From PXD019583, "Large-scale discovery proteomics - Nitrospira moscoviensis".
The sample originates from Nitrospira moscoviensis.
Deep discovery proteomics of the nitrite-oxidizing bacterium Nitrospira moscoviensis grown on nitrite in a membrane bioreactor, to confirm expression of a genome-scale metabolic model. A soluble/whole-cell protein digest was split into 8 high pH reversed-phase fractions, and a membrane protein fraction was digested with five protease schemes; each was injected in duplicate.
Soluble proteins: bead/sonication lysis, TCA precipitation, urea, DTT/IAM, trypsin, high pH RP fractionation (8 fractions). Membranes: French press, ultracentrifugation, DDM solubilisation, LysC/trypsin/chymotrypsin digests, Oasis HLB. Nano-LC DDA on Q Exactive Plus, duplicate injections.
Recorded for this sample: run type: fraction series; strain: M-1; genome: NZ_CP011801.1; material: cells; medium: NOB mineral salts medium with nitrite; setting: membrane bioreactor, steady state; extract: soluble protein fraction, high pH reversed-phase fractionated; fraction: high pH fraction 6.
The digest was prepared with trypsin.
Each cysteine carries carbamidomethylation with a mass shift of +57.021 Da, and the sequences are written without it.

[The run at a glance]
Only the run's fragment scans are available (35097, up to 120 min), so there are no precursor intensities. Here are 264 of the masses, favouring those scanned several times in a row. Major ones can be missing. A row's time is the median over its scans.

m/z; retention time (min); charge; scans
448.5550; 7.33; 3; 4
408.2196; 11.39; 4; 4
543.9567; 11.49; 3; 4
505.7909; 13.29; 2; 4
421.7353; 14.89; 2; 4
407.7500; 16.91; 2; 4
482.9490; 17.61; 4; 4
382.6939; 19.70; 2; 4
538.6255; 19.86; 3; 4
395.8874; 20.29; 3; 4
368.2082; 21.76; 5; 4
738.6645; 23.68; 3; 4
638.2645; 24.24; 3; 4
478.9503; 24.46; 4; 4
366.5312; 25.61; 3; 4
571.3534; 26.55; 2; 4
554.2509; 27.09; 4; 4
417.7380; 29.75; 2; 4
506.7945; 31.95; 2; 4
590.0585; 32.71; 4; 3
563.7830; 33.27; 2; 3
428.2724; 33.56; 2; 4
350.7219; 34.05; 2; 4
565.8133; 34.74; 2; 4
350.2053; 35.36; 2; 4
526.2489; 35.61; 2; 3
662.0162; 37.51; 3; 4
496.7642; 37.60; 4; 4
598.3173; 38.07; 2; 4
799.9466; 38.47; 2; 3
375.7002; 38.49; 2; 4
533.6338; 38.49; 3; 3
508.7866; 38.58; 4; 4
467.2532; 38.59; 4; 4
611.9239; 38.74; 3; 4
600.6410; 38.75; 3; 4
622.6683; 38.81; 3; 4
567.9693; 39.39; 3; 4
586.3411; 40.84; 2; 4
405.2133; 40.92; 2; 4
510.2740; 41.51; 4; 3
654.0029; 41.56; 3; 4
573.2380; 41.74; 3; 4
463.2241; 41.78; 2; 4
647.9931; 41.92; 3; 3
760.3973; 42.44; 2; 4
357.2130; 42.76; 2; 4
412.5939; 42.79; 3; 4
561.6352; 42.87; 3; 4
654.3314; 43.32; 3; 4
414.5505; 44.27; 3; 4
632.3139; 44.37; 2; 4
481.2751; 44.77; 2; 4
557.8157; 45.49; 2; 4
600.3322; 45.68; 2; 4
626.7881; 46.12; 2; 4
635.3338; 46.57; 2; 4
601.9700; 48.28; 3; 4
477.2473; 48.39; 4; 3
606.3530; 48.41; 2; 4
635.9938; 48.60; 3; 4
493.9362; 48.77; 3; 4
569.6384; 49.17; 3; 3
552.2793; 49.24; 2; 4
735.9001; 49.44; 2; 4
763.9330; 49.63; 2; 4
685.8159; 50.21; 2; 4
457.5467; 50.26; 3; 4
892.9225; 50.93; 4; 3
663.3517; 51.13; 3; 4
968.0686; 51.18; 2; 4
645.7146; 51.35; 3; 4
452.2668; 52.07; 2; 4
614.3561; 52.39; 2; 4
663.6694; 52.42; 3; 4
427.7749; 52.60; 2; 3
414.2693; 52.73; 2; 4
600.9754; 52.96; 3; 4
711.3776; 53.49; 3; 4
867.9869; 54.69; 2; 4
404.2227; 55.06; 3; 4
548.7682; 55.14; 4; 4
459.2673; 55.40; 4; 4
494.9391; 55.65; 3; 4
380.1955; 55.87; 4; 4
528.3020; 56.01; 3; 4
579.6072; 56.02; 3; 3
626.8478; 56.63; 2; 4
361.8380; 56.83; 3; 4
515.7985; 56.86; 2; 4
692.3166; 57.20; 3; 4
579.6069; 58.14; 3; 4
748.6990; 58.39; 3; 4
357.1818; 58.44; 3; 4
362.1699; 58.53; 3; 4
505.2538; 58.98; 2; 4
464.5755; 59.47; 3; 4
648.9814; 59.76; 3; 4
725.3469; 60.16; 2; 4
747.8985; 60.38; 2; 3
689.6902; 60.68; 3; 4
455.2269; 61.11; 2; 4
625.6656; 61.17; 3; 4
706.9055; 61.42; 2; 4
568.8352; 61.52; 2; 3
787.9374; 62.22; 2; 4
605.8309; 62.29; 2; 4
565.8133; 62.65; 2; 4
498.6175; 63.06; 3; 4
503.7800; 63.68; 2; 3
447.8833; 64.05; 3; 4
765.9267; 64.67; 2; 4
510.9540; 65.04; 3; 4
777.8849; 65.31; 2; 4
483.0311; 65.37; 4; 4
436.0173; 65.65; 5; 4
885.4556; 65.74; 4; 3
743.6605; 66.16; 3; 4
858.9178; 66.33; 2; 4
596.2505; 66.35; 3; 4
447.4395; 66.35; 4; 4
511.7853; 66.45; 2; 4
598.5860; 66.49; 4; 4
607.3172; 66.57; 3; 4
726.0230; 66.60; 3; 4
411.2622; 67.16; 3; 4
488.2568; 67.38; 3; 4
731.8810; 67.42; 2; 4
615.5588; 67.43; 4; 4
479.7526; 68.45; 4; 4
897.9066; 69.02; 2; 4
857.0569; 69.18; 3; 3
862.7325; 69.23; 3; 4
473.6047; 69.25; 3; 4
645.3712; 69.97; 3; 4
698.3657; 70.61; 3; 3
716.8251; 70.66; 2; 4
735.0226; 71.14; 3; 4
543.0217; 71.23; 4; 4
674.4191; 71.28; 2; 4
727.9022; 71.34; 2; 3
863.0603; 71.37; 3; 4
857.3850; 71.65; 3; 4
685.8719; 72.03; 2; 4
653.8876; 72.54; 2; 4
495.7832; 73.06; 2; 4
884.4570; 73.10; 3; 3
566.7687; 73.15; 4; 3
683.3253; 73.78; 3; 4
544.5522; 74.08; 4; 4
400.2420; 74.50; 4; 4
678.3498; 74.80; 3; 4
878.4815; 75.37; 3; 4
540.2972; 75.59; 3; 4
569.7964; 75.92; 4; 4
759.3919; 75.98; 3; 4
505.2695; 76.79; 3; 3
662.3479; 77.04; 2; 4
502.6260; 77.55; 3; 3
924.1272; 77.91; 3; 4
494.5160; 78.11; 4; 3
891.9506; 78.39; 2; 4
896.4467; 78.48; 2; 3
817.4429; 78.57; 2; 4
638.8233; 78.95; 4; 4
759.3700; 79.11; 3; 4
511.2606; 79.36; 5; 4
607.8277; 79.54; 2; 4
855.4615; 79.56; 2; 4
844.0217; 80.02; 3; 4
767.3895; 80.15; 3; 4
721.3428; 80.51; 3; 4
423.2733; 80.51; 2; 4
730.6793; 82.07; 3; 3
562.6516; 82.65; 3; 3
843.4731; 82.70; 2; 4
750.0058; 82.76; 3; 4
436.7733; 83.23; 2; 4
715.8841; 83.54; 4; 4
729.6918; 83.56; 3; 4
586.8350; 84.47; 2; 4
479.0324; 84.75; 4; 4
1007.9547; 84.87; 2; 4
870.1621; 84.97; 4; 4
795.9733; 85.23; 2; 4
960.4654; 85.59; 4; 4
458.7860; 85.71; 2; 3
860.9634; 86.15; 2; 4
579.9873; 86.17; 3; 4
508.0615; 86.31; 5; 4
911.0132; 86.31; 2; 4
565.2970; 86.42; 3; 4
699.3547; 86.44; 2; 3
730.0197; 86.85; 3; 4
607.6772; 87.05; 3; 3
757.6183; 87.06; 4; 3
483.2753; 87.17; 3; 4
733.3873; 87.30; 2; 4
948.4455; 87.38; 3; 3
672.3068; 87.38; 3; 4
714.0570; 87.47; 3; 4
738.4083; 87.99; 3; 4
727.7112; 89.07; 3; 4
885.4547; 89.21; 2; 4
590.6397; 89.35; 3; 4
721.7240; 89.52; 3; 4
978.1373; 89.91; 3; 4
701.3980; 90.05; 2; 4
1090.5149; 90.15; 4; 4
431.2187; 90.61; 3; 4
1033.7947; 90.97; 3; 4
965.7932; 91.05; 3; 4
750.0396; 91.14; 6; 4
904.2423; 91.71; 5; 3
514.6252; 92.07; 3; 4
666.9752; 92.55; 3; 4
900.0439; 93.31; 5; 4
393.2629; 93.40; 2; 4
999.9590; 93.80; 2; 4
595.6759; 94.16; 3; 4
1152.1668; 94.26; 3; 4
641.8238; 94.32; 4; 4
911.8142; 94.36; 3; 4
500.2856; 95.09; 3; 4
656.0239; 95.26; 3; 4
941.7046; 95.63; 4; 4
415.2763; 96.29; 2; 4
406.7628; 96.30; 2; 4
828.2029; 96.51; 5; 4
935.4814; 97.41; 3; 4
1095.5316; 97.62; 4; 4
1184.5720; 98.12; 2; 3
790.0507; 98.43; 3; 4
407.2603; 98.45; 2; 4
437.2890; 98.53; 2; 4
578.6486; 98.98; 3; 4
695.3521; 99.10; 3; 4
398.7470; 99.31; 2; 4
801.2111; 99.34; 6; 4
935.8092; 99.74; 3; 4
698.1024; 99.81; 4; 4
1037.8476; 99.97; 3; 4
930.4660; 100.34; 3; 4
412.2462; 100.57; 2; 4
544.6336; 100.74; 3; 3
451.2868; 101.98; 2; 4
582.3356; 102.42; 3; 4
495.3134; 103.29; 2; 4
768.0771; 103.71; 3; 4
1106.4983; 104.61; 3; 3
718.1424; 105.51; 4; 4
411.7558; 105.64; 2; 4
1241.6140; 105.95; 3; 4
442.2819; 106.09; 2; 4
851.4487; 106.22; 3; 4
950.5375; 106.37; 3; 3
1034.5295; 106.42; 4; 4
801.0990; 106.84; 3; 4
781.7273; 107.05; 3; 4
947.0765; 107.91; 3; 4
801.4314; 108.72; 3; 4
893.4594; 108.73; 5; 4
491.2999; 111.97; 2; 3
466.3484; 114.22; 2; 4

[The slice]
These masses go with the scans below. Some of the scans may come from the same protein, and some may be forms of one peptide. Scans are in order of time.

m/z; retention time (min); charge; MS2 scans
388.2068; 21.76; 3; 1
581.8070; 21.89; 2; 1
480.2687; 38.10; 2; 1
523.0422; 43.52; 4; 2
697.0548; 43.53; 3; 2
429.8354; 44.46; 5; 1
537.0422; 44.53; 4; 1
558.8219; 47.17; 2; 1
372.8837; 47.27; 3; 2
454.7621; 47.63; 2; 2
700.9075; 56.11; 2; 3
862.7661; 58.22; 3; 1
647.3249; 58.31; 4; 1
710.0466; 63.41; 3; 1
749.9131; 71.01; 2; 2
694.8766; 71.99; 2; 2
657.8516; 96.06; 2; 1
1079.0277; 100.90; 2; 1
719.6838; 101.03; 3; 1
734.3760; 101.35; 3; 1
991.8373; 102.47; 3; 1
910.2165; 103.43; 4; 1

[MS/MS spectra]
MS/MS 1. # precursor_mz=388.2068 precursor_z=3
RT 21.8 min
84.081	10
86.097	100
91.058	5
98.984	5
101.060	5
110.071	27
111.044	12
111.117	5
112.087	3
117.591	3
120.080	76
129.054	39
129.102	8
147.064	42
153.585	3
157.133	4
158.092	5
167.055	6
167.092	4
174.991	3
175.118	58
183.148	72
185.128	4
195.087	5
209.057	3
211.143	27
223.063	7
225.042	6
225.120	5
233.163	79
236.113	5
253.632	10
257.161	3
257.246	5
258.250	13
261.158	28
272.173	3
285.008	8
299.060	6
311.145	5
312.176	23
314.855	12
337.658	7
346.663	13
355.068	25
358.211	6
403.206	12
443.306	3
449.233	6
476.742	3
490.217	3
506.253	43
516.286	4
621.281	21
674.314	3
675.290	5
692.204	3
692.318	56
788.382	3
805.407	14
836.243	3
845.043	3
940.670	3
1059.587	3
Assignments:
| m/z | ion |
|---|---|
| 175.118 | y1 +R |
| 312.176 | y2 +H |
| 449.233 | y3 +H |
| 225.120 | y3++ |
| 506.253 | y4 +G |
| 253.632 | y4++ |
| 621.281 | y5 +D |
| 311.145 | y5++ |
| 692.318 | y6 +A |
| 346.663 | y6++ |
| 805.407 | y7 +I |
| 403.206 | y7++ |
| 476.742 | y8++ +F |
| 211.143 | b2 +PL |
| 358.211 | b3 +F |
| 158.092 | y1-NH3 |
| 674.314 | y6-H2O |
| 675.290 | y6-NH3 |
| 337.658 | y6-H2O++ |
| 788.382 | y7-NH3 |
| 183.148 | a2 |
| 157.133 | internal-IA-CO |
| 167.092 | internal-GH-CO |
| 185.128 | internal-IA |
| 195.087 | internal-GH |
| 233.163 | internal-LF-CO |
| 261.158 | internal-LF |
| 86.097 | immonium L/I |
| 110.071 | immonium H |
| 112.087 | immonium R-NH3 |
| 120.080 | immonium F |
Possible peptides:
1. PLFIADGHHR: near certain
Source protein: DUF1015 domain-containing protein (NITMOv2_3738, A0A0K2GH05)

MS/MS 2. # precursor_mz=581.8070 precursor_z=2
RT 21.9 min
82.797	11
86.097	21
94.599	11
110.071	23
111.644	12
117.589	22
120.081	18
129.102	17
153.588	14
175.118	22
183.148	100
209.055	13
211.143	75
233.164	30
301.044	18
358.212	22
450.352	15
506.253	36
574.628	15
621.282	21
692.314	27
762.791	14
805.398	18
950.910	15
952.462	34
Same neutral mass as scan 1, at another charge and at about the same time. The peaks in common include scan 1's b2, b3, y1, y4, y5, y6 and y7.
Assignments:
| m/z | ion |
|---|---|
| 175.118 | y1 +R |
| 506.253 | y4 +GHH |
| 621.282 | y5 +D |
| 692.314 | y6 +A |
| 805.398 | y7 +I |
| 952.462 | y8 +F |
| 211.143 | b2 +PL |
| 358.212 | b3 +F |
| 183.148 | a2 |
| 86.097 | immonium L/I |
| 110.071 | immonium H |
| 120.081 | immonium F |
Possible peptides:
1. PLFIADGHHR: near certain
Source protein: DUF1015 domain-containing protein (NITMOv2_3738, A0A0K2GH05)

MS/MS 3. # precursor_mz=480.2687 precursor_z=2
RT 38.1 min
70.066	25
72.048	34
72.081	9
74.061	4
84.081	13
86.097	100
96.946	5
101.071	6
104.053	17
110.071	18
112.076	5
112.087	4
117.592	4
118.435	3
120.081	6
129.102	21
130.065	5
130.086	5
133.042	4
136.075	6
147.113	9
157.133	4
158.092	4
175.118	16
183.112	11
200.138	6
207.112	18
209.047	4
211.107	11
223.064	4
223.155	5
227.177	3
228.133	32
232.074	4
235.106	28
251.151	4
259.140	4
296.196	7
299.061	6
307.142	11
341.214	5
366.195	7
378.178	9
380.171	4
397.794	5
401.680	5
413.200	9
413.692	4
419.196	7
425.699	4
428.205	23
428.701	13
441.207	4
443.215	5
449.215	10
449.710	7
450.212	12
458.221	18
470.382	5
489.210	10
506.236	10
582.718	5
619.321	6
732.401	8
Assignments:
| m/z | ion |
|---|---|
| 147.113 | y1 +K |
| 307.142 | y2 +C |
| 378.178 | y3 +A |
| 506.236 | y4 +Q |
| 619.321 | y5 +L |
| 732.401 | y6 +L |
| 228.133 | b2 +LN |
| 341.214 | b3 +L |
| 129.102 | y1-H2O |
| 130.086 | y1-NH3 |
| 489.210 | y4-NH3 |
| 211.107 | b2-NH3 |
| 200.138 | a2 |
| 84.081 | immonium K-NH3 |
| 86.097 | immonium L/I |
| 101.071 | immonium Q |
| 133.042 | immonium C(cam) |
Possible peptides:
1. LNLLQACK: near certain
Source protein: DUF1015 domain-containing protein (NITMOv2_3738, A0A0K2GH05)

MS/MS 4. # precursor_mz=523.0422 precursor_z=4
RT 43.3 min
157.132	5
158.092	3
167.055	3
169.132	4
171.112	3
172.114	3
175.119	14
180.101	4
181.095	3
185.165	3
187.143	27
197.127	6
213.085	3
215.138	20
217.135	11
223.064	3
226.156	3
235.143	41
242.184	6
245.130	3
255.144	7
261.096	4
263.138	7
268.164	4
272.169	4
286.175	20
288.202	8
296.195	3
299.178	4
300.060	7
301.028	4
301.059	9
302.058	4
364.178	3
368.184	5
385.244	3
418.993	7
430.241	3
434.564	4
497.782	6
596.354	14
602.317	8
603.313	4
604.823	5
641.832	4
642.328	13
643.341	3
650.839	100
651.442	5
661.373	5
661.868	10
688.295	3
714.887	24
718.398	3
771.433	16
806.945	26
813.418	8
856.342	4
Assignments:
| m/z | ion |
|---|---|
| 175.119 | y1 +R |
| 272.169 | y2 +P |
| 430.241 | y4 +AS |
| 813.418 | y8 |
| 602.317 | y11++ +AYR |
| 650.839 | y12++ +P |
| 714.887 | y13++ +K |
| 771.433 | y14++ +L |
| 806.945 | y15++ +A |
| 263.138 | b2 +YV |
| 158.092 | y1-NH3 |
| 255.144 | y2-NH3 |
| 641.832 | y12-H2O++ |
| 642.328 | y12-NH3++ |
| 245.130 | b2-H2O |
| 235.143 | a2 |
| 187.143 | internal-TL-CO |
| 197.127 | internal-TL-H2O |
| 215.138 | internal-TL |
| 226.156 | internal-KP |
| 242.184 | internal-LK |
| 268.164 | internal-TLA-H2O |
| 286.175 | internal-TLA |
| 385.244 | internal-VTLA |
Possible peptides:
1. YVTLALKPAYRPSAQASPR: near certain
Source protein: DUF1015 domain-containing protein (NITMOv2_3738, A0A0K2GH05)

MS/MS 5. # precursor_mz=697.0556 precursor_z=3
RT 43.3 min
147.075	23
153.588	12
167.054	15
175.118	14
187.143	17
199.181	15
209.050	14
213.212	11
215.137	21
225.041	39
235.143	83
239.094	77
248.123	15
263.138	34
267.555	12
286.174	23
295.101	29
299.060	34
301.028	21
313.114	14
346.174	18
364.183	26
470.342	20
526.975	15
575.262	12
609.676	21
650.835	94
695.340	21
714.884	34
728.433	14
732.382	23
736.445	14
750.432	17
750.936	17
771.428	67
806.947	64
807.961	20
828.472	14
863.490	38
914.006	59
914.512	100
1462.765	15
Same neutral mass as scan 4, at another charge and at about the same time. The peaks in common include scan 4's b2, y1, y12++, y13++, y14++ and y15++.
Assignments:
| m/z | ion |
|---|---|
| 175.118 | y1 +R |
| 650.835 | y12++ |
| 714.884 | y13++ +K |
| 771.428 | y14++ +L |
| 806.947 | y15++ +A |
| 863.490 | y16++ +L |
| 914.006 | y17++ +T |
| 609.676 | y17+++ |
| 263.138 | b2 +YV |
| 364.183 | b3 +T |
| 346.174 | b3-H2O |
| 235.143 | a2 |
| 187.143 | internal-TL-CO |
| 215.137 | internal-TL |
| 286.174 | internal-TLA |
| 914.512 | y17++ isotope |
Possible peptides:
1. YVTLALKPAYRPSAQASPR: very likely
Source protein: DUF1015 domain-containing protein (NITMOv2_3738, A0A0K2GH05)

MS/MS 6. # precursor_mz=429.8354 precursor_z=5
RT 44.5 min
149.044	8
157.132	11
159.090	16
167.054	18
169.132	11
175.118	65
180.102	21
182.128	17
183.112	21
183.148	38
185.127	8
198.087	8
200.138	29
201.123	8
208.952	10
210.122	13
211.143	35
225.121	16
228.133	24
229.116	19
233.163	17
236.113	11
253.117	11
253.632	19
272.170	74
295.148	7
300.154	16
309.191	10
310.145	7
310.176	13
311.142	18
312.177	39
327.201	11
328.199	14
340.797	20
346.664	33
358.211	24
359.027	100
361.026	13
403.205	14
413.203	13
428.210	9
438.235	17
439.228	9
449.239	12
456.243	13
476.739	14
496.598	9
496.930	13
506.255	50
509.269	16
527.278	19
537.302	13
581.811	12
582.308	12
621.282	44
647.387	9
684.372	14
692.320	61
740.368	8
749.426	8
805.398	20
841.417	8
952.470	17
Compared with scan 2, the neutral mass is about 982.54 Da heavier. Shared peaks include scan 2's y1, y4, y5, y6, y7 and y8.
Assignments:
| m/z | ion |
|---|---|
| 175.118 | y1 +R |
| 312.177 | y2 +H |
| 449.239 | y3 +H |
| 225.121 | y3++ |
| 506.255 | y4 +G |
| 253.632 | y4++ |
| 621.282 | y5 +D |
| 311.142 | y5++ |
| 692.320 | y6 +A |
| 346.664 | y6++ |
| 805.398 | y7 +I |
| 403.205 | y7++ |
| 952.470 | y8 +F |
| 476.739 | y8++ |
| 581.811 | y10++ +PL |
| 228.133 | b2 +QV |
| 327.201 | b3 +V |
| 456.243 | b4 +E |
| 527.278 | b5 +A |
| 295.148 | y2-NH3 |
| 210.122 | b2-H2O |
| 309.191 | b3-H2O |
| 310.176 | b3-NH3 |
| 438.235 | b4-H2O |
| 509.269 | b5-H2O |
| 200.138 | a2 |
| 157.132 | internal-AL-CO |
| 183.148 | internal-PL-CO |
| 185.127 | internal-AL |
| 201.123 | internal-VE-CO |
| 211.143 | internal-PL |
| 229.116 | internal-VE |
| 300.154 | internal-VEA |
| 358.211 | internal-PLF |
| 582.308 | y10++ isotope |
Possible peptides:
1. QVVEALQSKPLFIADGHHR: near certain
Source protein: DUF1015 domain-containing protein (NITMOv2_3738, A0A0K2GH05)

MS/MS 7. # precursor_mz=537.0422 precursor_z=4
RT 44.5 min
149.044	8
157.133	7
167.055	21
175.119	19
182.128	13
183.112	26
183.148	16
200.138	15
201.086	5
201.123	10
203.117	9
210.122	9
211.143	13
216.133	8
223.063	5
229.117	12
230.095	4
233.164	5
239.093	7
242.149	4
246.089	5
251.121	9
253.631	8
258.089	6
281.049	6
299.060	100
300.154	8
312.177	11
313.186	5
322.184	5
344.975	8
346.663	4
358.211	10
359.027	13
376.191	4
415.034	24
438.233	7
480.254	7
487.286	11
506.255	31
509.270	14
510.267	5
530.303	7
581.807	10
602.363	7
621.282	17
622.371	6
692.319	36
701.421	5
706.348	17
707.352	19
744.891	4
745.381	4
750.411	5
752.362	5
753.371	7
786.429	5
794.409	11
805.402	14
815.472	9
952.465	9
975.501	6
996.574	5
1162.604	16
Same neutral mass as scan 6, at another charge and at about the same time. Recurring here: scan 6's y4, y4++, y5, y6, y6++, y7, y8 and y10++.
Assignments:
| m/z | ion |
|---|---|
| 175.119 | y1 +R |
| 312.177 | y2 +H |
| 506.255 | y4 +GH |
| 253.631 | y4++ |
| 621.282 | y5 +D |
| 692.319 | y6 +A |
| 346.663 | y6++ |
| 805.402 | y7 +I |
| 952.465 | y8 +F |
| 1162.604 | y10 +PL |
| 581.807 | y10++ |
| 744.891 | y13-NH3++ |
| 210.122 | b2-H2O |
| 438.233 | b4-H2O |
| 509.270 | b5-H2O |
| 750.411 | b7-H2O |
| 200.138 | a2 |
| 300.154 | internal-VEA |
| 313.186 | internal-ALQ |
| 358.211 | internal-PLF |
Possible peptides:
1. QVVEALQSKPLFIADGHHR: very likely
Source protein: DUF1015 domain-containing protein (NITMOv2_3738, A0A0K2GH05)
Further peaks fit a co-eluting peptide: ALHTTNNFPEFTGR, 3+, precursor 535.60. Ions: b3 322.184, y4 480.254, y6 706.348, b7 752.362

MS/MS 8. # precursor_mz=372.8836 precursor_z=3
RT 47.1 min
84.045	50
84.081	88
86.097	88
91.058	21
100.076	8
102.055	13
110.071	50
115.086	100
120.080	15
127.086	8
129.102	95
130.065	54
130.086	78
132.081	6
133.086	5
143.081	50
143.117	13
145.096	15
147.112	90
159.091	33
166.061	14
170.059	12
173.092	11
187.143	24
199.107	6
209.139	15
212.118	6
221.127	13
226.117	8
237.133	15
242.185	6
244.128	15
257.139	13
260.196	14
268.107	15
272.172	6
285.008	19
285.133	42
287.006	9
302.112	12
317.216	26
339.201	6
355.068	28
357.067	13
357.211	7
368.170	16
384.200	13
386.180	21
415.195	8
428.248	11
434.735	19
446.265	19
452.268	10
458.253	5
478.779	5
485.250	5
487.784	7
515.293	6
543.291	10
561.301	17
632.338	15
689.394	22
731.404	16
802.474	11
Assignments:
| m/z | ion |
|---|---|
| 147.112 | y1 +K |
| 260.196 | y2 +L |
| 561.301 | y4 +DW |
| 689.394 | y5 +K |
| 802.474 | y6 +L |
| 452.268 | y7++ +T |
| 487.784 | y8++ +A |
| 143.081 | b2 +AA |
| 428.248 | b5 +ATL |
| 129.102 | y1-H2O |
| 130.086 | y1-NH3 |
| 242.185 | y2-H2O |
| 543.291 | y4-H2O |
| 478.779 | y8-H2O++ |
| 115.086 | a2 |
| 226.117 | internal-AAT-H2O |
| 244.128 | internal-AAT |
| 357.211 | internal-LKD |
| 415.195 | internal-DWL |
| 84.081 | immonium K-NH3 |
| 86.097 | immonium L/I |
| 159.091 | immonium W |
Possible peptides:
1. AAATLKDWLK: near certain
Source protein: DUF1015 domain-containing protein (NITMOv2_3738, A0A0K2GH05)
Further peaks fit a co-eluting peptide: TFHVWEGIK, 3+, precursor 372.86. Ions: y3 317.216, b3 386.180, b4 485.250, y5 632.338, y6 731.404

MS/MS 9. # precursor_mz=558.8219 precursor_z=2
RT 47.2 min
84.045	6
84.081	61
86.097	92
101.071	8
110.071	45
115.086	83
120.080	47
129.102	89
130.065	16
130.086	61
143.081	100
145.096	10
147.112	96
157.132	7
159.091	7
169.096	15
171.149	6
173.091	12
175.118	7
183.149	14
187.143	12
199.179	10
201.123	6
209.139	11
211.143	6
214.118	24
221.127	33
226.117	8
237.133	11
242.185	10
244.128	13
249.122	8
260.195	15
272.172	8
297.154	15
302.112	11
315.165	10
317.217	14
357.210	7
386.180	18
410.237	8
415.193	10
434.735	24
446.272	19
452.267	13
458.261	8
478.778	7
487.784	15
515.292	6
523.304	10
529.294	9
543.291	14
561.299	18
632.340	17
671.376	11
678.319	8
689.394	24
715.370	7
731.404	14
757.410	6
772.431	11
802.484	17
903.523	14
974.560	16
The same neutral mass as scan 8, in a different charge state and at about the same time. Shared peaks include that scan's b2, y1, y2, y4, y5, y6, y7++ and y8++.
Assignments:
| m/z | ion |
|---|---|
| 147.112 | y1 +K |
| 260.195 | y2 +L |
| 446.272 | y3 +W |
| 561.299 | y4 +D |
| 689.394 | y5 +K |
| 802.484 | y6 +L |
| 903.523 | y7 +T |
| 452.267 | y7++ |
| 974.560 | y8 +A |
| 487.784 | y8++ |
| 523.304 | y9++ +A |
| 143.081 | b2 +AA |
| 214.118 | b3 +A |
| 315.165 | b4 +T |
| 671.376 | b7 +LKD |
| 129.102 | y1-H2O |
| 130.086 | y1-NH3 |
| 242.185 | y2-H2O |
| 543.291 | y4-H2O |
| 478.778 | y8-H2O++ |
| 297.154 | b4-H2O |
| 410.237 | b5-H2O |
| 115.086 | a2 |
| 145.096 | internal-AT-CO |
| 173.091 | internal-AT |
| 244.128 | internal-KD |
| 302.112 | internal-DW |
| 357.210 | internal-LKD |
| 415.193 | internal-DWL |
| 458.261 | internal-TLKD |
| 84.081 | immonium K-NH3 |
| 86.097 | immonium L/I |
| 159.091 | immonium W |
Possible peptides:
1. AAATLKDWLK: near certain
Source protein: DUF1015 domain-containing protein (NITMOv2_3738, A0A0K2GH05)
Further peaks fit a co-eluting peptide: TFHVWEGIK, 2+, precursor 558.79. Ions: b2 249.122, y3 317.217, b3 386.180, y5 632.340, y6 731.404

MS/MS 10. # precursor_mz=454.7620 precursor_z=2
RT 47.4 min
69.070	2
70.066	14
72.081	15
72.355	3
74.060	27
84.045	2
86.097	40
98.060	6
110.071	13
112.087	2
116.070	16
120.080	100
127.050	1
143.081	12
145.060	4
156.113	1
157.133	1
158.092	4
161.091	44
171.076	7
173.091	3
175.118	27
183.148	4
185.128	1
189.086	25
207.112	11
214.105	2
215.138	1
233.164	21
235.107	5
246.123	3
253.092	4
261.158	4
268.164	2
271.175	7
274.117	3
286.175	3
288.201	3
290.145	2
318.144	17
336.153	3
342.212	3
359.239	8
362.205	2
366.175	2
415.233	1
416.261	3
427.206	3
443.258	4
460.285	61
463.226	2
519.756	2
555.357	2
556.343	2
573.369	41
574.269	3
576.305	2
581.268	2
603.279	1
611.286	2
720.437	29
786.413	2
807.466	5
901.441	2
Assignments:
| m/z | ion |
|---|---|
| 175.118 | y1 +R |
| 288.201 | y2 +L |
| 359.239 | y3 +A |
| 460.285 | y4 +T |
| 573.369 | y5 +I |
| 720.437 | y6 +F |
| 807.466 | y7 +S |
| 189.086 | b2 +TS |
| 336.153 | b3 +F |
| 158.092 | y1-NH3 |
| 271.175 | y2-NH3 |
| 342.212 | y3-NH3 |
| 443.258 | y4-NH3 |
| 555.357 | y5-H2O |
| 556.343 | y5-NH3 |
| 171.076 | b2-H2O |
| 318.144 | b3-H2O |
| 74.060 | a1 |
| 161.091 | a2 |
| 157.133 | internal-AL-CO |
| 173.091 | internal-TA |
| 185.128 | internal-AL |
| 207.112 | internal-SF-CO |
| 215.138 | internal-IT |
| 233.164 | internal-FI-CO |
| 235.107 | internal-SF |
| 261.158 | internal-FI |
| 268.164 | internal-ITA-H2O |
| 286.175 | internal-ITA |
| 362.205 | internal-FIT |
| 86.097 | immonium L/I |
| 112.087 | immonium R-NH3 |
| 120.080 | immonium F |
Possible peptides:
1. TSFITALR: near certain
Source protein: DUF1015 domain-containing protein (NITMOv2_3738, A0A0K2GH05)

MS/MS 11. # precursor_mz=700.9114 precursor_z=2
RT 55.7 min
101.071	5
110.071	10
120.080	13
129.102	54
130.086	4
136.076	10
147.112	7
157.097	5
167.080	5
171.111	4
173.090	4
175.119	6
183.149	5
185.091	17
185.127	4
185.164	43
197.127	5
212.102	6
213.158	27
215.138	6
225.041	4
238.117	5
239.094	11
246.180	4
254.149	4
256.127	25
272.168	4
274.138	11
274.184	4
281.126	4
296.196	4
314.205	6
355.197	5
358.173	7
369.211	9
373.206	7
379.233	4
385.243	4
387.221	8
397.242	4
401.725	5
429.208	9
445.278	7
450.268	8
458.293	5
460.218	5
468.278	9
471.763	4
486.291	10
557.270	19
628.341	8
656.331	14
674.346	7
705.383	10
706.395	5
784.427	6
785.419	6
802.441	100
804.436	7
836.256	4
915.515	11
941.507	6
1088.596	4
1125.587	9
Assignments:
| m/z | ion |
|---|---|
| 147.112 | y1 +K |
| 246.180 | y2 +V |
| 445.278 | y4 +AQ |
| 705.383 | y6 +PY |
| 802.441 | y7 +P |
| 401.725 | y7++ |
| 915.515 | y8 +L |
| 213.158 | b2 +VI |
| 314.205 | b3 +T |
| 486.291 | b5 +TA |
| 129.102 | y1-H2O |
| 130.086 | y1-NH3 |
| 785.419 | y7-NH3 |
| 296.196 | b3-H2O |
| 397.242 | b4-H2O |
| 468.278 | b5-H2O |
| 185.164 | a2 |
| 458.293 | a5 |
| 173.090 | internal-TA |
| 185.127 | internal-AL |
| 197.127 | internal-IT-H2O |
| 215.138 | internal-IT |
| 256.127 | internal-TTA-H2O |
| 274.138 | internal-TTA |
| 358.173 | internal-PPY |
| 379.233 | internal-ALPP |
| 387.221 | internal-ITTA |
| 429.208 | internal-PPYA |
| 460.218 | internal-PYAQ |
| 557.270 | internal-PPYAQ |
| 101.071 | immonium Q |
| 136.076 | immonium Y |
Possible peptides:
1. VITTALPPYAQVK: near certain
Source protein: DUF1015 domain-containing protein (NITMOv2_3738, A0A0K2GH05)

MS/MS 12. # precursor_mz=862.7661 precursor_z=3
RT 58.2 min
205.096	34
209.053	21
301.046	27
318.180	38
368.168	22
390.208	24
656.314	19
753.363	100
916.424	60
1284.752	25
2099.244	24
Assignments:
| m/z | ion |
|---|---|
| 390.208 | y3 +NTR |
| 656.314 | y5 +HE |
| 753.363 | y6 +P |
| 916.424 | y7 +Y |
| 205.096 | b2 +GF |
| 318.180 | b3 +L |
Possible peptides:
1. GFLATTKLESLDSGHIYPHENTR: very likely
Source protein: DUF1015 domain-containing protein (NITMOv2_3738, A0A0K2GH05)

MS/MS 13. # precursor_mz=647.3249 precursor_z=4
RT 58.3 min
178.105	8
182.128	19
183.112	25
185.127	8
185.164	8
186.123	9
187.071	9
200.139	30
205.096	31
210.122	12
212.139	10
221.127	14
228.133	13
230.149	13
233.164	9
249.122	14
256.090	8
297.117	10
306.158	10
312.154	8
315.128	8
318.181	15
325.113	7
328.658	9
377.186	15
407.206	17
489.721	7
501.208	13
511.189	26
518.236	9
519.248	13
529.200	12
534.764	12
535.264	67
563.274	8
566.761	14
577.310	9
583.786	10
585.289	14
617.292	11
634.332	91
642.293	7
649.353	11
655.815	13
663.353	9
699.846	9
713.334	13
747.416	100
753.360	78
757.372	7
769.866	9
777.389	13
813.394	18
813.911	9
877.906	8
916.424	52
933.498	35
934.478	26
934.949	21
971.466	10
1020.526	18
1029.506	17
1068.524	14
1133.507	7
Same neutral mass as scan 12, in a different charge state and at about the same time. The peaks in common include that scan's b2, b3, y6 and y7.
Assignments:
| m/z | ion |
|---|---|
| 519.248 | y4 |
| 328.658 | y5++ +H |
| 753.360 | y6 +P |
| 377.186 | y6++ |
| 916.424 | y7 +Y |
| 1029.506 | y8 +I |
| 583.786 | y9++ +H |
| 655.815 | y11++ +SG |
| 713.334 | y12++ +D |
| 769.866 | y13++ +L |
| 813.394 | y14++ +S |
| 877.906 | y15++ +E |
| 205.096 | b2 +GF |
| 318.181 | b3 +L |
Possible peptides:
1. GFLATTKLESLDSGHIYPHENTR: near certain
Source protein: DUF1015 domain-containing protein (NITMOv2_3738, A0A0K2GH05)

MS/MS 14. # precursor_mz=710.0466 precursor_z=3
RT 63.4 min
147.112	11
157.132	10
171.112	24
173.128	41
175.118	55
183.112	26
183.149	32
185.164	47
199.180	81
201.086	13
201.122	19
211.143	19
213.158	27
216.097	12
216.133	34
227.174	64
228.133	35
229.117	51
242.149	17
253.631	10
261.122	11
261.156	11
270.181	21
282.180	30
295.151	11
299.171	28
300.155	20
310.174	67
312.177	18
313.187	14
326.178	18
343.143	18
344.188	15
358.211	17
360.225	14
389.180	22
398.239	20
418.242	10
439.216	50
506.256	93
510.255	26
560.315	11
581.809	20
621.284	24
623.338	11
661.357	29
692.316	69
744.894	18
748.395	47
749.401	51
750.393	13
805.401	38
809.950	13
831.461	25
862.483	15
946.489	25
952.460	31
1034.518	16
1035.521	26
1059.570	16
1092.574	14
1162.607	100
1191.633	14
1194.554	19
Against scan 7, this peptide measures about 17.02 Da lighter. Shared peaks include that scan's y4, y4++, y5, y6, y7, y8, y10 and y10++.
Assignments:
| m/z | ion |
|---|---|
| 175.118 | y1 +R |
| 312.177 | y2 +H |
| 506.256 | y4 +GH |
| 253.631 | y4++ |
| 621.284 | y5 +D |
| 692.316 | y6 +A |
| 805.401 | y7 +I |
| 952.460 | y8 +F |
| 1162.607 | y10 +PL |
| 581.809 | y10++ |
| 809.950 | y14++ |
| 310.174 | b3 +[Gln->pyro-Glu]-QVV |
| 439.216 | b4 +E |
| 510.255 | b5 +A |
| 623.338 | b6 +L |
| 295.151 | y2-NH3 |
| 744.894 | y13-NH3++ |
| 183.112 | a2 |
| 282.180 | a3 |
| 183.149 | internal-PL-CO |
| 201.086 | internal-EA |
| 201.122 | internal-VE-CO |
| 211.143 | internal-PL |
| 216.097 | internal-QS |
| 216.133 | internal-SK |
| 229.117 | internal-VE |
| 242.149 | internal-LQ |
| 300.155 | internal-VEA |
| 313.187 | internal-ALQ |
| 358.211 | internal-PLF |
Possible peptides:
1. [Gln->pyro-Glu]-QVVEALQSKPLFIADGHHR: near certain
Source protein: DUF1015 domain-containing protein (NITMOv2_3738, A0A0K2GH05)

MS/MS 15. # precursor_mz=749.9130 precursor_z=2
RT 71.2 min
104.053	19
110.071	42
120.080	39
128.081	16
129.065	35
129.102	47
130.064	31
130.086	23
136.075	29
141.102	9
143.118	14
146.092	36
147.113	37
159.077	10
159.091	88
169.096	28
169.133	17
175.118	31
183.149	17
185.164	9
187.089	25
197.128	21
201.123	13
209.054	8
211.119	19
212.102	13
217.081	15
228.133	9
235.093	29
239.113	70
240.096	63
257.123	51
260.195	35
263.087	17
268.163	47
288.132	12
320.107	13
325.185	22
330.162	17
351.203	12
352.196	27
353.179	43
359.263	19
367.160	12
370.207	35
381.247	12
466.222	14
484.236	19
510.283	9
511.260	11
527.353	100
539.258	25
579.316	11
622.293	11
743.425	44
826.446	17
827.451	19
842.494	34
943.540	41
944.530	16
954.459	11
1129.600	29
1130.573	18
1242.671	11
Assignments:
| m/z | ion |
|---|---|
| 147.113 | y1 +K |
| 260.195 | y2 +L |
| 359.263 | y3 +V |
| 527.353 | y5 +PA |
| 743.425 | y7 +SE |
| 842.494 | y8 +V |
| 943.540 | y9 +T |
| 257.123 | b2 +QQ |
| 370.207 | b3 +L |
| 129.102 | y1-H2O |
| 130.086 | y1-NH3 |
| 239.113 | b2-H2O |
| 240.096 | b2-NH3 |
| 352.196 | b3-H2O |
| 353.179 | b3-NH3 |
| 539.258 | b4-NH3 |
| 954.459 | b8-H2O |
| 141.102 | internal-PA-CO |
| 169.096 | internal-PA |
| 201.123 | internal-TV |
| 217.081 | internal-SE |
| 268.163 | internal-PAV |
| 288.132 | internal-WT |
| 381.247 | internal-PAVL |
| 159.091 | immonium W |
Possible peptides:
1. QQLWTVSEPAVLK: near certain
Source protein: DUF1015 domain-containing protein (NITMOv2_3738, A0A0K2GH05)

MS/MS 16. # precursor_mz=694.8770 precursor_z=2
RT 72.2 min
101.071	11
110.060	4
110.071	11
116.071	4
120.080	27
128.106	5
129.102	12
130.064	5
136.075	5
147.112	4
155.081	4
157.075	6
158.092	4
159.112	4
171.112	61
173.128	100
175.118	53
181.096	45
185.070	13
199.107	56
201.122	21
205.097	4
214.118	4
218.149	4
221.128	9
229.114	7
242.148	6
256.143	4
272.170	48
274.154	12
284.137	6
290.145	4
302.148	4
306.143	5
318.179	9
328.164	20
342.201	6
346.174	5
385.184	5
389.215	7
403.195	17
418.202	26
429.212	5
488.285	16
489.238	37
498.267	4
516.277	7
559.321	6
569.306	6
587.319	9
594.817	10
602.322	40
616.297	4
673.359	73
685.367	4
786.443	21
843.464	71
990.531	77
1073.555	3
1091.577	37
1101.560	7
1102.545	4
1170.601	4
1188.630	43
Assignments:
| m/z | ion |
|---|---|
| 175.118 | y1 +R |
| 290.145 | y2 +D |
| 418.202 | y4 +GA |
| 489.238 | y5 +A |
| 602.322 | y6 +L |
| 673.359 | y7 +A |
| 786.443 | y8 +L |
| 843.464 | y9 +G |
| 990.531 | y10 +F |
| 1091.577 | y11 +T |
| 1188.630 | y12 +P |
| 594.817 | y12++ |
| 201.122 | b2 +TV |
| 158.092 | y1-NH3 |
| 173.128 | a2 |
| 171.112 | internal-GL |
| 181.096 | internal-PT-H2O |
| 199.107 | internal-PT |
| 205.097 | internal-FG |
| 242.148 | internal-GLA |
| 306.143 | internal-TFG |
| 318.179 | internal-FGL |
| 328.164 | internal-PTF-H2O |
| 346.174 | internal-PTF |
| 389.215 | internal-FGLA |
| 403.195 | internal-PTFG |
| 516.277 | internal-PTFGL |
| 587.319 | internal-PTFGLA |
| 120.080 | immonium F |
Possible peptides:
1. TVPTFGLALAGADR: near certain
Source protein: DUF1015 domain-containing protein (NITMOv2_3738, A0A0K2GH05)

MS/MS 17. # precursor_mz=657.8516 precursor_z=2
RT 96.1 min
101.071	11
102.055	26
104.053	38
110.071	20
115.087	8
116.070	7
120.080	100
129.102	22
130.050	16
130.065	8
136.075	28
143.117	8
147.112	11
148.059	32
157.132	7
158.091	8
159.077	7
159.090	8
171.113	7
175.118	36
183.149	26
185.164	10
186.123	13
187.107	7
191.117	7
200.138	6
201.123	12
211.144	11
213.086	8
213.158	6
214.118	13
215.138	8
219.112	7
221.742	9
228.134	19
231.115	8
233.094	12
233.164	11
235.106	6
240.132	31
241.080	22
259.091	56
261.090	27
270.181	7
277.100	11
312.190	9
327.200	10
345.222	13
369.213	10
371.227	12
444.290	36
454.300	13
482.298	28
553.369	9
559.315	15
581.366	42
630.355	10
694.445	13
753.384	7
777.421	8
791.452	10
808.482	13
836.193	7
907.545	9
Assignments:
| m/z | ion |
|---|---|
| 148.059 | y1 +E |
| 277.100 | y2 +E |
| 211.144 | b2 +PL |
| 312.190 | b3 +T |
| 369.213 | b4 +G |
| 482.298 | b5 +L |
| 581.366 | b6 +V |
| 694.445 | b7 +I |
| 808.482 | b8 +N |
| 907.545 | b9 +V |
| 130.050 | y1-H2O |
| 259.091 | y2-H2O |
| 791.452 | b8-NH3 |
| 183.149 | a2 |
| 454.300 | a5 |
| 553.369 | a6 |
| 270.181 | internal-GLV |
| 327.200 | internal-VIN |
| 371.227 | internal-TGLV |
| 102.055 | immonium E |
| 104.053 | immonium M |
Possible peptides:
1. PLTGLVINVMEE: near certain
Source protein: DUF1015 domain-containing protein (NITMOv2_3738, A0A0K2GH05)

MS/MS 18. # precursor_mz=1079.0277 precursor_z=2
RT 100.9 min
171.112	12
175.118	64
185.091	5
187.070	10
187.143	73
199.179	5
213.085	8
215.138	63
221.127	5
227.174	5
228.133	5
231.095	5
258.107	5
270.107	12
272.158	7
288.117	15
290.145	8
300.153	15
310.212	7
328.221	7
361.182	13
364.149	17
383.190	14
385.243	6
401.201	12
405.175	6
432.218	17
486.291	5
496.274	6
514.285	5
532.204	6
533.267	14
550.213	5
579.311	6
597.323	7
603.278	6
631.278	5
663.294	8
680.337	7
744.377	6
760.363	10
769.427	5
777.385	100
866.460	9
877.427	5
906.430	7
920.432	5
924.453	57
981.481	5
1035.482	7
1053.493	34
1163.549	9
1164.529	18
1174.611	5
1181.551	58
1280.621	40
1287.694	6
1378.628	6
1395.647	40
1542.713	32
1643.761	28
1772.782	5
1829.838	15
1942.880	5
Assignments:
| m/z | ion |
|---|---|
| 175.118 | y1 +R |
| 290.145 | y2 +D |
| 361.182 | y3 +A |
| 432.218 | y4 +A |
| 533.267 | y5 +T |
| 680.337 | y6 +F |
| 777.385 | y7 +P |
| 924.453 | y8 +F |
| 1053.493 | y9 +E |
| 1181.551 | y10 +Q |
| 1280.621 | y11 +V |
| 1395.647 | y12 +D |
| 1542.713 | y13 +F |
| 1643.761 | y14 +T |
| 1829.838 | y16 +GE |
| 215.138 | b2 +TL |
| 328.221 | b3 +L |
| 385.243 | b4 +G |
| 514.285 | b5 +E |
| 877.427 | b8 +TFD |
| 760.363 | y7-NH3 |
| 1035.482 | y9-H2O |
| 1163.549 | y10-H2O |
| 1164.529 | y10-NH3 |
| 1378.628 | y12-NH3 |
| 310.212 | b3-H2O |
| 496.274 | b5-H2O |
| 597.323 | b6-H2O |
| 187.143 | a2 |
| 486.291 | a5 |
| 171.112 | internal-LG |
| 187.070 | internal-GE |
| 199.179 | internal-LL-CO |
| 213.085 | internal-ET-H2O |
| 227.174 | internal-LL |
| 228.133 | internal-VQ |
| 231.095 | internal-ET |
| 258.107 | internal-QE |
| 270.107 | internal-GET-H2O |
| 288.117 | internal-GET |
| 300.153 | internal-LGE |
| 364.149 | internal-TFD |
| 401.201 | internal-LGET |
| 405.175 | internal-QEF |
| 603.278 | internal-PFTAAD |
Possible peptides:
1. TLLGETFDVQEFPFTAADR: near certain
Source protein: DUF1015 domain-containing protein (NITMOv2_3738, A0A0K2GH05)

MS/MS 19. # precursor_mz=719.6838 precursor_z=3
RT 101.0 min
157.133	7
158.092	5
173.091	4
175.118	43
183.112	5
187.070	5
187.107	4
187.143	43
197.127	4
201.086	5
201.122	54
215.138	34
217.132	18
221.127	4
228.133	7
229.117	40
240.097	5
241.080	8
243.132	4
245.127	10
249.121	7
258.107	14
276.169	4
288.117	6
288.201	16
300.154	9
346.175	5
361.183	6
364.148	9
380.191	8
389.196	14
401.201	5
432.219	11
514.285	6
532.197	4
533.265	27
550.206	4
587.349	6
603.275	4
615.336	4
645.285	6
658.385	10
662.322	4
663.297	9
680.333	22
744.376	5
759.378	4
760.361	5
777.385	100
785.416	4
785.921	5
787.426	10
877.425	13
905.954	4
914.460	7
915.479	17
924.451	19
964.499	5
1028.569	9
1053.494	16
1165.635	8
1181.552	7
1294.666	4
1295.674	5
The same neutral mass as scan 18, in a different charge state and at about the same time. Shared peaks include scan 18's y3, y4, y5, y6, y7, y8, y9 and y10.
Assignments:
| m/z | ion |
|---|---|
| 175.118 | y1 +R |
| 361.183 | y3 +AD |
| 432.219 | y4 +A |
| 533.265 | y5 +T |
| 680.333 | y6 +F |
| 777.385 | y7 +P |
| 389.196 | y7++ |
| 924.451 | y8 +F |
| 1053.494 | y9 +E |
| 1181.552 | y10 +Q |
| 215.138 | b2 +TL |
| 514.285 | b5 +LGE |
| 615.336 | b6 +T |
| 877.425 | b8 +FD |
| 158.092 | y1-NH3 |
| 662.322 | y6-H2O |
| 759.378 | y7-H2O |
| 760.361 | y7-NH3 |
| 380.191 | y7-H2O++ |
| 197.127 | b2-H2O |
| 187.143 | a2 |
| 173.091 | internal-TA |
| 187.070 | internal-GE |
| 217.132 | internal-FP-CO |
| 221.127 | internal-TF-CO |
| 228.133 | internal-VQ |
| 240.097 | internal-QE-H2O |
| 245.127 | internal-FP |
| 249.121 | internal-TF |
| 258.107 | internal-QE |
| 288.117 | internal-GET |
| 300.154 | internal-LGE |
| 346.175 | internal-PFT |
| 364.148 | internal-TFD |
| 401.201 | internal-LGET |
| 603.275 | internal-PFTAAD |
Possible peptides:
1. TLLGETFDVQEFPFTAADR: near certain
Source protein: DUF1015 domain-containing protein (NITMOv2_3738, A0A0K2GH05)

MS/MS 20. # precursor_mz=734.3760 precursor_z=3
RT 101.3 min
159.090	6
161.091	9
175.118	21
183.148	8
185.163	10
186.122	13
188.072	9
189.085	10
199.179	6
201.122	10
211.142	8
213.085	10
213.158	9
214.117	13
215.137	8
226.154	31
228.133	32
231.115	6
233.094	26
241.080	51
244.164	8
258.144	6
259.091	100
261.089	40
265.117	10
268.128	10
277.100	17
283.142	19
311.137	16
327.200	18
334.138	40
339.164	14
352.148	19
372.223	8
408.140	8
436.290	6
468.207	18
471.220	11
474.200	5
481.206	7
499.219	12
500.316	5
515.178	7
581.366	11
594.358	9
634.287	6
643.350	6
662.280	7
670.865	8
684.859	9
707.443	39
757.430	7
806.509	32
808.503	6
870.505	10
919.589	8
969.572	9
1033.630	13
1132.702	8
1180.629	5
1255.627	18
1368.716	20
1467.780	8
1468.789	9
Against scan 17, the neutral mass is about 886.42 Da heavier. The peaks in common include that scan's y2. Moved by the same mass: that scan's b4 to 1255.627 (b11 here), b5 to 1368.716 (b12 here), b6 to 1467.780 (b13 here).
Assignments:
| m/z | ion |
|---|---|
| 277.100 | y2 +EE |
| 408.140 | y3 +M |
| 189.085 | b2 +ST |
| 352.148 | b3 +Y |
| 499.219 | b4 +F |
| 662.280 | b5 +Y |
| 1255.627 | b11 |
| 1368.716 | b12 +L |
| 684.859 | b12++ |
| 1467.780 | b13 +V |
| 259.091 | y2-H2O |
| 334.138 | b3-H2O |
| 481.206 | b4-H2O |
| 161.091 | a2 |
| 471.220 | a4 |
| 634.287 | a5 |
| 327.200 | internal-VIN |
| 436.290 | internal-PKPL |
| 474.200 | internal-YFY |
| 581.366 | internal-PLTGLV |
| 594.358 | internal-PKPLTG |
| 1468.789 | b13 isotope |
Possible peptides:
1. STYFYPKPLTGLVINVMEE: near certain
Source protein: DUF1015 domain-containing protein (NITMOv2_3738, A0A0K2GH05)

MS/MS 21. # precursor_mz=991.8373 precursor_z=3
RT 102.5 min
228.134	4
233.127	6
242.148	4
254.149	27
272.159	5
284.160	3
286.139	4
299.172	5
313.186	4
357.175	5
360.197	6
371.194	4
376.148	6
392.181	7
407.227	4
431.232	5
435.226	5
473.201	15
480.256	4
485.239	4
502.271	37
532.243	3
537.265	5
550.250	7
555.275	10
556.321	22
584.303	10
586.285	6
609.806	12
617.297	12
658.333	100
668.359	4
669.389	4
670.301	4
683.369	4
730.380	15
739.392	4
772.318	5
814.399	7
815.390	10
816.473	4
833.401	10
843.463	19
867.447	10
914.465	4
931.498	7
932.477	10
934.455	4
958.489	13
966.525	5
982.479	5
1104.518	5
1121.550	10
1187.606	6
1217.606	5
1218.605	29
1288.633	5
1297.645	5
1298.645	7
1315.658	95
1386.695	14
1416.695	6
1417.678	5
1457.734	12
Assignments:
| m/z | ion |
|---|---|
| 360.197 | y3 +GQR |
| 431.232 | y4 +A |
| 502.271 | y5 +A |
| 617.297 | y6 +D |
| 730.380 | y7 +I |
| 843.463 | y8 +I |
| 958.489 | y9 +D |
| 1121.550 | y10 +Y |
| 1218.605 | y11 +P |
| 609.806 | y11++ |
| 1315.658 | y12 +P |
| 658.333 | y12++ |
| 1386.695 | y13 +A |
| 1457.734 | y14 +A |
| 272.159 | b3 +GTL |
| 435.226 | b4 +Y |
| 550.250 | b5 +D |
| 833.401 | b8 +PSV |
| 932.477 | b9 +V |
| 1104.518 | b11 +GD |
| 1217.606 | b12 +I |
| 1288.633 | b13 +A |
| 1416.695 | b14 +Q |
| 485.239 | y5-NH3 |
| 1297.645 | y12-H2O |
| 254.149 | b3-H2O |
| 532.243 | b5-H2O |
| 815.390 | b8-H2O |
| 914.465 | b9-H2O |
| 407.227 | a4 |
| 228.134 | internal-QV |
| 242.148 | internal-VAA |
| 284.160 | internal-PSV |
| 286.139 | internal-GDI |
| 299.172 | internal-AQV |
| 313.186 | internal-IAQ |
| 357.175 | internal-GDIA |
| 371.194 | internal-VVGD |
| 376.148 | internal-YDP |
| 392.181 | internal-LYD |
| 473.201 | internal-PPYD |
| 555.275 | internal-PSVVGD |
| 586.285 | internal-PPYDI |
| 1298.645 | y12-H2O isotope |
Possible peptides:
1. GTLYDPSVVGDIAQVAAPPYDIIDAAGQR isolated at M+1: near certain
Source protein: DUF1015 domain-containing protein (NITMOv2_3738, A0A0K2GH05)

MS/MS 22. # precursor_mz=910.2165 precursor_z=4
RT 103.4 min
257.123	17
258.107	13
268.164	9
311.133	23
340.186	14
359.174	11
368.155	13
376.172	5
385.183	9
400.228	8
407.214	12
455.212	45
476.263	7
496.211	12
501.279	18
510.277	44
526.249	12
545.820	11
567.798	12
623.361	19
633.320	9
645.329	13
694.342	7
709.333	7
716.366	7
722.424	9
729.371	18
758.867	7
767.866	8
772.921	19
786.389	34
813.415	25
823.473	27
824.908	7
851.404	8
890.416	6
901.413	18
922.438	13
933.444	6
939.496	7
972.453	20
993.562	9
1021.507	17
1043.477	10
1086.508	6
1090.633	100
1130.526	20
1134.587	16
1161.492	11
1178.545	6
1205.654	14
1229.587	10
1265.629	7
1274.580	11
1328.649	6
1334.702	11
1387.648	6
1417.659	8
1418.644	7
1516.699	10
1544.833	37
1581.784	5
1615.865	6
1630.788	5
Assignments:
| m/z | ion |
|---|---|
| 510.277 | y4 |
| 623.361 | y5 +L |
| 722.424 | y6 +V |
| 823.473 | y7 +T |
| 1090.633 | y10 +PGL |
| 545.820 | y10++ |
| 1205.654 | y11 +D |
| 1334.702 | y12 +E |
| 1544.833 | y14 +PL |
| 772.921 | y14++ |
| 1615.865 | y15 +A |
| 258.107 | b2 +EQ |
| 767.866 | b15++ |
| 311.133 | b3-H2O |
| 368.155 | b4-H2O |
| 496.211 | b5-H2O |
| 972.453 | b10-NH3 |
| 1417.659 | b14-H2O |
| 1418.644 | b14-NH3 |
| 709.333 | b14-H2O++ |
| 1516.699 | b15-H2O |
| 758.867 | b15-H2O++ |
| 1630.788 | b16-NH3 |
| 257.123 | internal-QAG |
| 268.164 | internal-PGL |
| 340.186 | internal-PLE |
| 376.172 | internal-LMM |
| 385.183 | internal-QAGQ |
| 455.212 | internal-PLED |
Possible peptides:
1. EQAGQPAGLHPYDAVLMMLAPLEDPGLTVLPTHR: very likely
Source protein: DUF1015 domain-containing protein (NITMOv2_3738, A0A0K2GH05)

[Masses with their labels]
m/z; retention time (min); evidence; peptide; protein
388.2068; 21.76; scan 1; PLFIADGHHR; DUF1015 domain-containing protein (A0A0K2GH05)
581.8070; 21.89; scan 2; PLFIADGHHR; DUF1015 domain-containing protein (A0A0K2GH05)
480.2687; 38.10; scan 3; LNLLQACK; DUF1015 domain-containing protein (A0A0K2GH05)
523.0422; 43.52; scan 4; YVTLALKPAYRPSAQASPR; DUF1015 domain-containing protein (A0A0K2GH05)
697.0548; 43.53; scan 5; YVTLALKPAYRPSAQASPR; DUF1015 domain-containing protein (A0A0K2GH05)
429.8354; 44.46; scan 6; QVVEALQSKPLFIADGHHR; DUF1015 domain-containing protein (A0A0K2GH05)
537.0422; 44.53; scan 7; QVVEALQSKPLFIADGHHR; DUF1015 domain-containing protein (A0A0K2GH05)
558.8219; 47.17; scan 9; AAATLKDWLK; DUF1015 domain-containing protein (A0A0K2GH05)
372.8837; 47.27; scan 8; AAATLKDWLK; DUF1015 domain-containing protein (A0A0K2GH05)
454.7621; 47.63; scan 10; TSFITALR; DUF1015 domain-containing protein (A0A0K2GH05)
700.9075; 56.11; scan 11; VITTALPPYAQVK; DUF1015 domain-containing protein (A0A0K2GH05)
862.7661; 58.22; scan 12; GFLATTKLESLDSGHIYPHENTR; DUF1015 domain-containing protein (A0A0K2GH05)
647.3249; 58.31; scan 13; GFLATTKLESLDSGHIYPHENTR; DUF1015 domain-containing protein (A0A0K2GH05)
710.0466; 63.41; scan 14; [Gln->pyro-Glu]-QVVEALQSKPLFIADGHHR; DUF1015 domain-containing protein (A0A0K2GH05)
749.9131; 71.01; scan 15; QQLWTVSEPAVLK; DUF1015 domain-containing protein (A0A0K2GH05)
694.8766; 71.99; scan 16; TVPTFGLALAGADR; DUF1015 domain-containing protein (A0A0K2GH05)
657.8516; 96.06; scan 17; PLTGLVINVMEE; DUF1015 domain-containing protein (A0A0K2GH05)
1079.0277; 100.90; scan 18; TLLGETFDVQEFPFTAADR; DUF1015 domain-containing protein (A0A0K2GH05)
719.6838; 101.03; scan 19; TLLGETFDVQEFPFTAADR; DUF1015 domain-containing protein (A0A0K2GH05)
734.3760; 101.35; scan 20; STYFYPKPLTGLVINVMEE; DUF1015 domain-containing protein (A0A0K2GH05)
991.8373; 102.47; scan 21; GTLYDPSVVGDIAQVAAPPYDIIDAAGQR isolated at M+1; DUF1015 domain-containing protein (A0A0K2GH05)
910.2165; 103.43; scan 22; EQAGQPAGLHPYDAVLMMLAPLEDPGLTVLPTHR; DUF1015 domain-containing protein (A0A0K2GH05)

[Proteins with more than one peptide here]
- Scans 1, 2, 3, 4, 5, 6, 7, 8, 9, 10, 11, 12, 13, 14, 15, 16, 17, 18, 19, 20, 21 and 22: 15 peptides of DUF1015 domain-containing protein (NITMOv2_3738, A0A0K2GH05). These scans cover residues 9-37, 69-78, 113-135, 143-150, 192-223, 236-301, 306-313, 318-350 and 422-440 of its 440 residues.